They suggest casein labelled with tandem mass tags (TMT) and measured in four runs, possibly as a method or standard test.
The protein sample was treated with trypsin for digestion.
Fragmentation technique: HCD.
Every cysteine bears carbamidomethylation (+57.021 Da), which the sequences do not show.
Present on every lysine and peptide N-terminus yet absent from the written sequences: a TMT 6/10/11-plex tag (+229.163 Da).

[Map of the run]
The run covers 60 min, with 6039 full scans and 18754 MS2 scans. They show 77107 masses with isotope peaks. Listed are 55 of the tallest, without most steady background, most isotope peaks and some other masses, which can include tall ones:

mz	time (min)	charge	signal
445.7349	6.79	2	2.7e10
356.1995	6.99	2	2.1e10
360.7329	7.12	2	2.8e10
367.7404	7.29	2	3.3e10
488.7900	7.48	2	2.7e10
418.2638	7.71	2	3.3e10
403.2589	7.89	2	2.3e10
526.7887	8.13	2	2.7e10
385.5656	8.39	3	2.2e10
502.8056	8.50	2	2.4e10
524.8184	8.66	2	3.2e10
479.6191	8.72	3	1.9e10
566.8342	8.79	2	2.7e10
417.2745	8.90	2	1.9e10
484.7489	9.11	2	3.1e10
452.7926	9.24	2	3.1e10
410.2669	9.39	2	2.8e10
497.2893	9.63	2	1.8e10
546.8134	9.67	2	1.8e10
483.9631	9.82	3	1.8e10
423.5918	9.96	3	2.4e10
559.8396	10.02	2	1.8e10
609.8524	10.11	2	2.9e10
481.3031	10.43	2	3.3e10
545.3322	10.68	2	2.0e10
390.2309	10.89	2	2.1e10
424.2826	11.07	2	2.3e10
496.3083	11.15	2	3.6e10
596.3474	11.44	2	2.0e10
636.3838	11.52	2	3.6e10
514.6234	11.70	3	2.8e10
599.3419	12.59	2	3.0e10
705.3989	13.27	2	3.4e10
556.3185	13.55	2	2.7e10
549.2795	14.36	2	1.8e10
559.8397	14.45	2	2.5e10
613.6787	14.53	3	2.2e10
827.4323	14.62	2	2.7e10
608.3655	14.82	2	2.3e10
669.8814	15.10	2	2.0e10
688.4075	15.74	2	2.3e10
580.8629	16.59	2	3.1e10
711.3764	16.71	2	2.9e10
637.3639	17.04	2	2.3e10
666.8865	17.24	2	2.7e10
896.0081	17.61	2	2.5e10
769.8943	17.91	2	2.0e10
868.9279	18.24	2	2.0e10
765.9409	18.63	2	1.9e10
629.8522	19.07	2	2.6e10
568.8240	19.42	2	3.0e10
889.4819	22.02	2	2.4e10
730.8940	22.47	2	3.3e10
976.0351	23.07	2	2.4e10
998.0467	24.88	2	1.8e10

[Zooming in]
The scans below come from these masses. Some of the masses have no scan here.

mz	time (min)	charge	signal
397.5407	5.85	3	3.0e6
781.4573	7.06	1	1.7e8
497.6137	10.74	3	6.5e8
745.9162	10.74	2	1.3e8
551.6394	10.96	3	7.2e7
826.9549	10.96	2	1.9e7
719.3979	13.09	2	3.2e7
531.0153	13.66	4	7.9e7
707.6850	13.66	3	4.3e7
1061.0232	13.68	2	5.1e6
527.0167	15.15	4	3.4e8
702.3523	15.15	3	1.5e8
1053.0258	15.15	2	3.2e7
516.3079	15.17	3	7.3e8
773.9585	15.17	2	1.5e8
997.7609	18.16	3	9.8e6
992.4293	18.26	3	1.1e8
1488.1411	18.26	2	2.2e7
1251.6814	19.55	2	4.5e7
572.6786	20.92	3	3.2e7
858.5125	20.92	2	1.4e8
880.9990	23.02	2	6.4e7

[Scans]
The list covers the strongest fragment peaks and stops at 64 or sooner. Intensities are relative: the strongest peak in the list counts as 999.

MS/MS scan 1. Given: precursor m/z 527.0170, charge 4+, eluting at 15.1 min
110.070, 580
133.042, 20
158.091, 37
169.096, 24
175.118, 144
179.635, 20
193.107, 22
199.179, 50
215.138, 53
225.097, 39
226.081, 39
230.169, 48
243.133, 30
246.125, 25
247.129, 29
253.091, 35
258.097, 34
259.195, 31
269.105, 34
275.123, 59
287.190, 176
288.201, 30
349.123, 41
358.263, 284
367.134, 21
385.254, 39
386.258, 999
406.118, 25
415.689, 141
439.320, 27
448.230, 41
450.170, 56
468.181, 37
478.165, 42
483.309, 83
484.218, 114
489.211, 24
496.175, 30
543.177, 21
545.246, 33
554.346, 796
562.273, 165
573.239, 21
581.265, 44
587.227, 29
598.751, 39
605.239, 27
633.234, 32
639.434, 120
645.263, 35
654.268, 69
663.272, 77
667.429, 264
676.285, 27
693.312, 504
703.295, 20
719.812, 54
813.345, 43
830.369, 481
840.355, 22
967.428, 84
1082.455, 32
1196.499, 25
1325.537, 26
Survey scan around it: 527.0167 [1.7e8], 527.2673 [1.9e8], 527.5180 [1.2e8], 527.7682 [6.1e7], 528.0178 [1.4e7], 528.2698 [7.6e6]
Assignment: GVPALIENDHHMNCIR
Certainty: firm
Not ruled out: none
Assigned peaks: 175.12 is y_1 | 288.20 is y_2 | 448.23 is y_3 | 562.27 is y_4 | 693.31 is y_5 | 830.37 is y_6 | 415.69 is y_6^2+ | 967.43 is y_7 | 484.22 is y_7^2+ | 1082.46 is y_8 | 1196.50 is y_9 | 598.75 is y_9^2+ | 1325.54 is y_10 | 663.27 is y_10^2+ | 719.81 is y_11^2+ | 287.19 is b_1 | 386.26 is b_2 | 483.31 is b_3 | 554.35 is b_4 | 667.43 is b_5 | 158.09 is y_1-NH3 | 545.25 is y_4-NH3 | 676.29 is y_5-NH3 | 813.35 is y_6-NH3 | 654.27 is y_10-H2O^2+ | 259.20 is a_1 | 358.26 is a_2 | 639.43 is a_5 | 169.10 is int. PA | 215.14 is int. IE-CO | 225.10 is int. DH-CO | 243.13 is int. IE | 247.13 is int. HH-CO | 253.09 is int. DH | 269.11 is int. HM | 275.12 is int. HH | 367.13 is int. NDH | 406.12 is int. MNC | 496.18 is int. ENDH | 543.18 is int. HMNC | 110.07 is imm(H) | 133.04 is imm(C(cam)) | 230.17 is tag ion

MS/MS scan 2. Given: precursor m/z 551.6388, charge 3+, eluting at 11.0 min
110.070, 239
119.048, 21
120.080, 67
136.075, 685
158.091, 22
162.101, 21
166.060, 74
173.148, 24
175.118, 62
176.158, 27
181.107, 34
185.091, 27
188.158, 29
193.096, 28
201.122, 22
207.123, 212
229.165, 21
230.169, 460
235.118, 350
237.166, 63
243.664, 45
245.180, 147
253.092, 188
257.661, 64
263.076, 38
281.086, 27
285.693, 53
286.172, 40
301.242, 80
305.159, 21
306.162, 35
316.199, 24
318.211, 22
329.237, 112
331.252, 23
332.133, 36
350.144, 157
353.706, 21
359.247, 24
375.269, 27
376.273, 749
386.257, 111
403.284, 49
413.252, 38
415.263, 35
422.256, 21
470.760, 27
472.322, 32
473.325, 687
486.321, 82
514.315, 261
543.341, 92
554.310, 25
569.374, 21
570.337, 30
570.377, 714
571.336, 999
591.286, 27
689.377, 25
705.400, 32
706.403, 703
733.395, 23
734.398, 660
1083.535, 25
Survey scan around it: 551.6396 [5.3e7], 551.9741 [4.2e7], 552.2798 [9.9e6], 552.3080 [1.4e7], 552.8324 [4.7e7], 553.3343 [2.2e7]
Assignment: VGQGYPHDPPK
Certainty: firm
Not ruled out: none
Assigned peaks: 376.27 is y_1 | 473.33 is y_2 | 237.17 is y_2^2+ | 570.38 is y_3 | 285.69 is y_3^2+ | 329.24 is b_1 | 386.26 is b_2 | 514.32 is b_3 | 571.34 is b_4 | 734.40 is b_5 | 1083.54 is b_8 | 359.25 is y_1-NH3 | 554.31 is b_4-NH3 | 301.24 is a_1 | 486.32 is a_3 | 543.34 is a_4 | 706.40 is a_5 | 207.12 is int. PH-CO | 235.12 is int. PH | 253.09 is int. HD | 350.14 is int. PHD | 110.07 is imm(H) | 136.08 is imm(Y) | 230.17 is tag ion

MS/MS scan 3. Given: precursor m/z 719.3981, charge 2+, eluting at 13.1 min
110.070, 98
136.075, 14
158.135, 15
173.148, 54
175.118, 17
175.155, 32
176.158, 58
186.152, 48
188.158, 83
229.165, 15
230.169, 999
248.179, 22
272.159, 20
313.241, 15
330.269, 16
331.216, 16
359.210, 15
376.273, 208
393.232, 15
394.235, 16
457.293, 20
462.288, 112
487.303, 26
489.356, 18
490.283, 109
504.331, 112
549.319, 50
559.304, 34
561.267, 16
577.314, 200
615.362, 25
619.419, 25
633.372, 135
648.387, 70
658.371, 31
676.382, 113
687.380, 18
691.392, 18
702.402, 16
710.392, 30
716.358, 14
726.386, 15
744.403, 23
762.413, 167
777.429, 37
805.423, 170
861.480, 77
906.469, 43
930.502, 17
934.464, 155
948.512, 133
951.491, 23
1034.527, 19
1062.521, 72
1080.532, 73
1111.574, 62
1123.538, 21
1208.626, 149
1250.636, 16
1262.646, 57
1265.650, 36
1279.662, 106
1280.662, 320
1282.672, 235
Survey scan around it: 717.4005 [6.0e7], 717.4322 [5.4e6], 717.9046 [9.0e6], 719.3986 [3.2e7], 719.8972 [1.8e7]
Assignment: PYSVEEQK
Certainty: firm
Not ruled out: none
Assigned peaks: 376.27 is y_1 | 504.33 is y_2 | 633.37 is y_3 | 762.41 is y_4 | 861.48 is y_5 | 948.51 is y_6 | 1111.57 is y_7 | 490.28 is b_2 | 577.31 is b_3 | 676.38 is b_4 | 805.42 is b_5 | 934.46 is b_6 | 1062.52 is b_7 | 487.30 is y_2-NH3 | 615.36 is y_3-H2O | 744.40 is y_4-H2O | 930.50 is y_6-H2O | 559.30 is b_3-H2O | 658.37 is b_4-H2O | 462.29 is a_2 | 549.32 is a_3 | 648.39 is a_4 | 777.43 is a_5 | 906.47 is a_6 | 1034.53 is a_7 | 710.39 is p-H2O^2+ | 136.08 is imm(Y) | 230.17 is tag ion

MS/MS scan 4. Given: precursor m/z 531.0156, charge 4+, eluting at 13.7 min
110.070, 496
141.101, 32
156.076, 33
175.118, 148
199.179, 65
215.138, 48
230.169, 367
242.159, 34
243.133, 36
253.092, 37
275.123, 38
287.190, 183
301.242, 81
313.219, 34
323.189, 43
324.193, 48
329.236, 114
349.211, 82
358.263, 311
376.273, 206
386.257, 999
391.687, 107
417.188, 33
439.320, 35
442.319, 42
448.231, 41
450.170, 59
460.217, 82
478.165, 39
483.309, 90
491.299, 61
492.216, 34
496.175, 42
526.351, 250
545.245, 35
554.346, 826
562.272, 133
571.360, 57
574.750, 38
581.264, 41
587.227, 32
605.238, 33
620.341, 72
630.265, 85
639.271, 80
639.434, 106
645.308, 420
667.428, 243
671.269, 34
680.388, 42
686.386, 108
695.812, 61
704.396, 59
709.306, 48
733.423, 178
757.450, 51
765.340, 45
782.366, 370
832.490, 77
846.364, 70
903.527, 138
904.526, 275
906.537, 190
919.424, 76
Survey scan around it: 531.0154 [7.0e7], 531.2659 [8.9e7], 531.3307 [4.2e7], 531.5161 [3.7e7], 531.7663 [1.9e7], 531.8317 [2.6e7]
Compared with scan 1, this peptide measures about 15.99 Da heavier. The peaks in common include that scan's b_1, b_2, b_3, b_4, b_5, y_1, y_3 and y_4. Shifted by that mass, divided by the ion's charge: scan 1's y_5 to 709.31, y_6 to 846.36, y_7^2+ to 492.22, y_10^2+ to 671.27.
Assignment: GVPALIENDHHM(+15.99)NCIR
Certainty: firm
Not ruled out: none
Assigned peaks: 175.12 is y_1 | 448.23 is y_3 | 562.27 is y_4 | 709.31 is y_5 | 846.36 is y_6 | 492.22 is y_7^2+ | 671.27 is y_10^2+ | 287.19 is b_1 | 386.26 is b_2 | 483.31 is b_3 | 554.35 is b_4 | 667.43 is b_5 | 545.25 is y_4-NH3 | 645.31 is y_5-CH4SO | 782.37 is y_6-CH4SO | 919.42 is y_7-CH4SO | 460.22 is y_7-CH4SO^2+ | 639.27 is y_10-CH4SO^2+ | 358.26 is a_2 | 526.35 is a_4 | 639.43 is a_5 | 215.14 is int. IE-CO | 243.13 is int. IE | 253.09 is int. DH | 275.12 is int. HH | 496.18 is int. ENDH | 110.07 is imm(H) | 230.17 is tag ion

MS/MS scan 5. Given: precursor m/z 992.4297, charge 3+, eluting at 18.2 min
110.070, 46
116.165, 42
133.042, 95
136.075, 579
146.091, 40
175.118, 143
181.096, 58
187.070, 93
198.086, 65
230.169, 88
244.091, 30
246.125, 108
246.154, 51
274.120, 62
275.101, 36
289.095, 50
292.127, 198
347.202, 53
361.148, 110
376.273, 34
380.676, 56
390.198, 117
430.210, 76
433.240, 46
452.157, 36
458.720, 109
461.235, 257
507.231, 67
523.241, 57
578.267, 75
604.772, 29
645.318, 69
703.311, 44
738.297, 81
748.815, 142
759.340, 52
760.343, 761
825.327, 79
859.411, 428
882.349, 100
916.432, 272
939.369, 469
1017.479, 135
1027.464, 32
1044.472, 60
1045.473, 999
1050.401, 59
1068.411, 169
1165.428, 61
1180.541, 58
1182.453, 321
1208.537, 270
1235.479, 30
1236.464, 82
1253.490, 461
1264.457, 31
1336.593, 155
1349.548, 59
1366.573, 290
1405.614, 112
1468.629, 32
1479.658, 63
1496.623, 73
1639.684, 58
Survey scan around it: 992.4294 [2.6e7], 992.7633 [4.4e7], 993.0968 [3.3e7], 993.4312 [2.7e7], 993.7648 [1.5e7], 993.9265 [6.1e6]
Assignment: CAPSDVGEYQCIIANEGGSCACTAR
Certainty: firm
Not ruled out: none
Assigned peaks: 175.12 is y_1 | 246.15 is y_2 | 347.20 is y_3 | 507.23 is y_4 | 578.27 is y_5 | 738.30 is y_6 | 825.33 is y_7 | 882.35 is y_8 | 939.37 is y_9 | 1068.41 is y_10 | 1182.45 is y_11 | 1253.49 is y_12 | 1366.57 is y_13 | 1479.66 is y_14 | 1639.68 is y_15 | 390.20 is b_1 | 461.24 is b_2 | 645.32 is b_4 | 760.34 is b_5 | 859.41 is b_6 | 916.43 is b_7 | 1045.47 is b_8 | 1208.54 is b_9 | 1336.59 is b_10 | 1496.62 is b_11 | 1050.40 is y_10-H2O | 1165.43 is y_11-NH3 | 1235.48 is y_12-H2O | 1236.46 is y_12-NH3 | 1349.55 is y_13-NH3 | 1027.46 is b_8-H2O | 433.24 is a_2 | 1017.48 is a_8 | 1180.54 is a_9 | 1468.63 is a_11 | 187.07 is int. GE | 244.09 is int. NE | 246.13 is int. CI-CO | 274.12 is int. CI | 289.10 is int. QC | 292.13 is int. YQ | 452.16 is int. YQC | 133.04 is imm(C(cam)) | 136.08 is imm(Y) | 230.17 is tag ion

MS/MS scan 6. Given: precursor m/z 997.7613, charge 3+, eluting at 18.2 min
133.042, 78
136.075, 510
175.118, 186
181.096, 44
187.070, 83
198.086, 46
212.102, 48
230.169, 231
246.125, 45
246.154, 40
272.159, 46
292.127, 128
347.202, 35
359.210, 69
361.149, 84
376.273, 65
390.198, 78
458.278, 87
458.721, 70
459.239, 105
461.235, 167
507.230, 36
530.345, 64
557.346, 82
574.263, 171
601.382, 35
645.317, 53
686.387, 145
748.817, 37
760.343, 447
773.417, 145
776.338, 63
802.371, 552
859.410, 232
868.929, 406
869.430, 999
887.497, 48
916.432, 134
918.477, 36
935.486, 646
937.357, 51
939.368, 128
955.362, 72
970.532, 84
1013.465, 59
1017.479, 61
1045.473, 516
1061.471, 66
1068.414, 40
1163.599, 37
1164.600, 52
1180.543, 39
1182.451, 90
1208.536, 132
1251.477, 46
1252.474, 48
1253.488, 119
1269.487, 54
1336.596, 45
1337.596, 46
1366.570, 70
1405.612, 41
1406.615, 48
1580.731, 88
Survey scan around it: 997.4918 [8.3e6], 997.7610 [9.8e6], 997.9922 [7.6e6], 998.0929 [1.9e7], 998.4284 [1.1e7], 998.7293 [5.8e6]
Assignment: no peptide assigned

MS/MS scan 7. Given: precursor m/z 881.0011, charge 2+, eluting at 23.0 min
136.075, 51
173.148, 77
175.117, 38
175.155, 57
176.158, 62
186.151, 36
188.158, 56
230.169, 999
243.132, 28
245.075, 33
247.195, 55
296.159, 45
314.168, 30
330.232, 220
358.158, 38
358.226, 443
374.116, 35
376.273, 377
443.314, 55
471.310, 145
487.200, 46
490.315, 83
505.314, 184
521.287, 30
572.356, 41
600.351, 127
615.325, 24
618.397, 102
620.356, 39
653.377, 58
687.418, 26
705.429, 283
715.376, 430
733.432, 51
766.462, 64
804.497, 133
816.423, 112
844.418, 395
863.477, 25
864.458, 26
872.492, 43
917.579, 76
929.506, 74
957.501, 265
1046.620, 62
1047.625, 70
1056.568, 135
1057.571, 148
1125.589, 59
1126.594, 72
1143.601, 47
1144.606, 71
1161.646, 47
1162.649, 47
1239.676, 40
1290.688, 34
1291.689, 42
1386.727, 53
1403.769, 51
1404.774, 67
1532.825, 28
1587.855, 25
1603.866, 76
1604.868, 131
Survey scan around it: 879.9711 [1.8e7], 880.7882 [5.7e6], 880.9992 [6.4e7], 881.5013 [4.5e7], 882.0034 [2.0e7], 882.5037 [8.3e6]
Assignment: QLEDELVSLQ(+0.98)K
Certainty: firm
Not ruled out: none
Assigned peaks: 376.27 is y_1 | 505.31 is y_2 | 618.40 is y_3 | 705.43 is y_4 | 804.50 is y_5 | 917.58 is y_6 | 1046.62 is y_7 | 1161.65 is y_8 | 1290.69 is y_9 | 1403.77 is y_10 | 358.23 is b_1 | 471.31 is b_2 | 600.35 is b_3 | 715.38 is b_4 | 844.42 is b_5 | 957.50 is b_6 | 1056.57 is b_7 | 1143.60 is b_8 | 687.42 is y_4-H2O | 1125.59 is b_8-H2O | 330.23 is a_1 | 443.31 is a_2 | 572.36 is a_3 | 816.42 is a_5 | 929.51 is a_6 | 872.49 is p-NH3^2+ | 243.13 is int. LE | 245.08 is int. ED | 358.16 is int. LED | 374.12 is int. EDE | 487.20 is int. LEDE | 230.17 is tag ion | 1047.63 is y_7 M+1 | 1057.57 is b_7 M+1 | 1126.59 is b_8-H2O M+1 | 1162.65 is y_8 M+1 | 1291.69 is y_9 M+1 | 1404.77 is y_10 M+1

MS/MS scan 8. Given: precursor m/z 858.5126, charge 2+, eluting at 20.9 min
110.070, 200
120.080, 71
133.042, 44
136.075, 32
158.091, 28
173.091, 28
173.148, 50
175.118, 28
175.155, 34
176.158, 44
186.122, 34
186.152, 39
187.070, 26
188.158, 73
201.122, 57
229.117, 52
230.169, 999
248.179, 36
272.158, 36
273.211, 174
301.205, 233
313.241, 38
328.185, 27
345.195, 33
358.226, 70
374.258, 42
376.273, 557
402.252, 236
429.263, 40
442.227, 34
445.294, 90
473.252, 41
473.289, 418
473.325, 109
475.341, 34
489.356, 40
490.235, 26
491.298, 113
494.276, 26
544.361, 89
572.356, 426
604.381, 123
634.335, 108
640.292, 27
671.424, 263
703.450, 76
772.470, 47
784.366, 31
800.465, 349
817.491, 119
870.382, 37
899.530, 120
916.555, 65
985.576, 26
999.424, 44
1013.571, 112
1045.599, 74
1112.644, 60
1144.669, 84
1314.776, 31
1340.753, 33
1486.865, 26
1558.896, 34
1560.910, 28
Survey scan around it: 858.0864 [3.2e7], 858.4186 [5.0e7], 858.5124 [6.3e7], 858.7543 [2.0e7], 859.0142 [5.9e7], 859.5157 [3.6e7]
Assignment: ATAVVEVNVLDK
Certainty: firm
Not ruled out: none
Assigned peaks: 376.27 is y_1 | 491.30 is y_2 | 604.38 is y_3 | 703.45 is y_4 | 817.49 is y_5 | 916.56 is y_6 | 1045.60 is y_7 | 1144.67 is y_8 | 1314.78 is y_10 | 301.21 is b_1 | 402.25 is b_2 | 473.29 is b_3 | 572.36 is b_4 | 671.42 is b_5 | 800.47 is b_6 | 899.53 is b_7 | 1013.57 is b_8 | 1112.64 is b_9 | 1340.75 is b_11 | 273.21 is a_1 | 374.26 is a_2 | 445.29 is a_3 | 544.36 is a_4 | 772.47 is a_6 | 985.58 is a_8 | 173.09 is int. TA | 201.12 is int. VE-CO | 229.12 is int. VE | 272.16 is int. TAV | 328.19 is int. VVE | 442.23 is int. VEVN | 230.17 is tag ion

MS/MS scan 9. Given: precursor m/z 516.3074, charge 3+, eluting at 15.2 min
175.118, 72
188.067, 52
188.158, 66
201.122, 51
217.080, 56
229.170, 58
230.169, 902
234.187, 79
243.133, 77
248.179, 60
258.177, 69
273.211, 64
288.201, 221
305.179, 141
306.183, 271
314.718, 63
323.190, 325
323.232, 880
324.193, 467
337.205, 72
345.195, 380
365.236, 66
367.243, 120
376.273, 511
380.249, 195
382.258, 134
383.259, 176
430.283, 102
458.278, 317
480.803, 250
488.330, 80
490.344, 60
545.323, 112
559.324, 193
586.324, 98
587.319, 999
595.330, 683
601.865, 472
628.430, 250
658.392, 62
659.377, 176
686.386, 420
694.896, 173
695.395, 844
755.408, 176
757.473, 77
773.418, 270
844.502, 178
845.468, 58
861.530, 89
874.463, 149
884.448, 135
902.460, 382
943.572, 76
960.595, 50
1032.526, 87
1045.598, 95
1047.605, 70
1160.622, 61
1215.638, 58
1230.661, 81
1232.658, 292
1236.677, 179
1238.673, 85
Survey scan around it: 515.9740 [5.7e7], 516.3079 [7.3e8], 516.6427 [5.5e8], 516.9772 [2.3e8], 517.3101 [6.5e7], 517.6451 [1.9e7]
Assignment: DLEVSEIRK
Certainty: firm
Not ruled out: none
Assigned peaks: 376.27 is y_1 | 323.23 is y_3^2+ | 861.53 is y_5 | 960.60 is y_6 | 480.80 is y_6^2+ | 545.32 is y_7^2+ | 601.87 is y_8^2+ | 345.20 is b_1 | 458.28 is b_2 | 587.32 is b_3 | 686.39 is b_4 | 773.42 is b_5 | 902.46 is b_6 | 586.32 is b_8^2+ | 258.18 is y_2-NH3^2+ | 628.43 is y_3-NH3 | 314.72 is y_3-NH3^2+ | 757.47 is y_4-NH3 | 844.50 is y_5-NH3 | 943.57 is y_6-NH3 | 755.41 is b_5-H2O | 884.45 is b_6-H2O | 430.28 is a_2 | 559.32 is a_3 | 658.39 is a_4 | 874.46 is a_6 | 217.08 is int. SE | 243.13 is int. LE | 230.17 is tag ion

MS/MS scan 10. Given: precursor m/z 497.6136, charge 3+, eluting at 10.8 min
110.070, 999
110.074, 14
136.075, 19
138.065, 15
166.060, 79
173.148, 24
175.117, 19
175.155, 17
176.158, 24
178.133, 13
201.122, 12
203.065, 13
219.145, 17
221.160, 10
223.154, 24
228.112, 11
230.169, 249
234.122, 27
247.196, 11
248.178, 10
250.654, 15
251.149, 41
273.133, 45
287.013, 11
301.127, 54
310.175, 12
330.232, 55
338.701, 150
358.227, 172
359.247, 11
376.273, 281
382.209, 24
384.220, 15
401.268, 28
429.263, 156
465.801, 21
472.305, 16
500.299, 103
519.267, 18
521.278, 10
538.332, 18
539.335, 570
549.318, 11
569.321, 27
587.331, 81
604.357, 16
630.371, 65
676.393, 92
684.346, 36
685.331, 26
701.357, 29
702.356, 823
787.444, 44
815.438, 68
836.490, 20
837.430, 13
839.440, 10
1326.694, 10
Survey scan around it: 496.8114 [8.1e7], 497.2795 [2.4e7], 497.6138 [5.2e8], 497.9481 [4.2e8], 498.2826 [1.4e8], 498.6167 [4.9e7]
Assignment: QAASDIHYK
Certainty: firm
Not ruled out: none
Assigned peaks: 376.27 is y_1 | 539.34 is y_2 | 676.39 is y_3 | 338.70 is y_3^2+ | 358.23 is b_1 | 429.26 is b_2 | 500.30 is b_3 | 587.33 is b_4 | 702.36 is b_5 | 815.44 is b_6 | 359.25 is y_1-NH3 | 569.32 is b_4-H2O | 684.35 is b_5-H2O | 685.33 is b_5-NH3 | 330.23 is a_1 | 401.27 is a_2 | 472.31 is a_3 | 787.44 is a_6 | 203.07 is int. SD | 223.15 is int. IH-CO | 251.15 is int. IH | 273.13 is int. HY-CO | 301.13 is int. HY | 110.07 is imm(H) | 136.08 is imm(Y) | 230.17 is tag ion

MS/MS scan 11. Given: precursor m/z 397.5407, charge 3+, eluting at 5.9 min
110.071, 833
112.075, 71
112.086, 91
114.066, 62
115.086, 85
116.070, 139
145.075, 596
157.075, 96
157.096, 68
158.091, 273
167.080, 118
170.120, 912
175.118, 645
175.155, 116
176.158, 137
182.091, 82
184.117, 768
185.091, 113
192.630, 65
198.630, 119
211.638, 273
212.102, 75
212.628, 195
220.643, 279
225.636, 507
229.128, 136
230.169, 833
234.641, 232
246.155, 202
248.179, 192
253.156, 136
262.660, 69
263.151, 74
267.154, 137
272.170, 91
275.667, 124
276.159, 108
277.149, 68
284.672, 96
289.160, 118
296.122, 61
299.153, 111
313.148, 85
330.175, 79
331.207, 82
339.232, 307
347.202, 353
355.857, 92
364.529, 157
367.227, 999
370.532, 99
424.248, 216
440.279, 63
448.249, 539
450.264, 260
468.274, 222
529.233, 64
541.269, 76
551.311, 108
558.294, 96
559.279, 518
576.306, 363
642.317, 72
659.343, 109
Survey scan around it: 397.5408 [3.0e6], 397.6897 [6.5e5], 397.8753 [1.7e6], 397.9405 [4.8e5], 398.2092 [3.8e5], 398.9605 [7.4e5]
Assignment: HTM(+15.99)QTTAR
Certainty: firm
Not ruled out: none
Assigned peaks: 175.12 is y_1 | 246.16 is y_2 | 347.20 is y_3 | 448.25 is y_4 | 576.31 is y_5 | 367.23 is b_1 | 184.12 is b_1^2+ | 468.27 is b_2 | 234.64 is b_2^2+ | 158.09 is y_1-NH3 | 229.13 is y_2-NH3 | 330.18 is y_3-NH3 | 558.29 is y_5-H2O | 559.28 is y_5-NH3 | 659.34 is y_6-CH4SO | 450.26 is b_2-H2O | 225.64 is b_2-H2O^2+ | 551.31 is b_3-CH4SO | 299.15 is b_3-H2O^2+ | 339.23 is a_1 | 440.28 is a_2 | 110.07 is imm(H) | 112.09 is imm(R-NH3) | 230.17 is tag ion

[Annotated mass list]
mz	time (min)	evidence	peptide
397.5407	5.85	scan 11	HTM(+15.99)QTTAR
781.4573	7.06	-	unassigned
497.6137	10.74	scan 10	QAASDIHYK
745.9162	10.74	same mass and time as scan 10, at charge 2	QAASDIHYK
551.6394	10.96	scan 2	VGQGYPHDPPK
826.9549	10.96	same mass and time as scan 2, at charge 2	VGQGYPHDPPK
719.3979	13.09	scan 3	PYSVEEQK
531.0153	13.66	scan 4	GVPALIENDHHM(+15.99)NCIR
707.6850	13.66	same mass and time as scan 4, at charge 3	GVPALIENDHHM(+15.99)NCIR
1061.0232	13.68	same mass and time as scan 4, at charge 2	GVPALIENDHHM(+15.99)NCIR
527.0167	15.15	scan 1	GVPALIENDHHMNCIR
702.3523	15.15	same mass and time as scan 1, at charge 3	GVPALIENDHHMNCIR
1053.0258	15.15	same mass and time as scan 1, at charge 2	GVPALIENDHHMNCIR
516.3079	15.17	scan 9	DLEVSEIRK
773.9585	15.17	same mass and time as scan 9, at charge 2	DLEVSEIRK
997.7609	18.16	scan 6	unassigned
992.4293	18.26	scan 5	CAPSDVGEYQCIIANEGGSCACTAR
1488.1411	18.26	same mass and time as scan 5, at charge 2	CAPSDVGEYQCIIANEGGSCACTAR
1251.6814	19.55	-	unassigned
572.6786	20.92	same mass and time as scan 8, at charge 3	ATAVVEVNVLDK
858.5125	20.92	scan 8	ATAVVEVNVLDK
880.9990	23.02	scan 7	QLEDELVSLQ(+0.98)K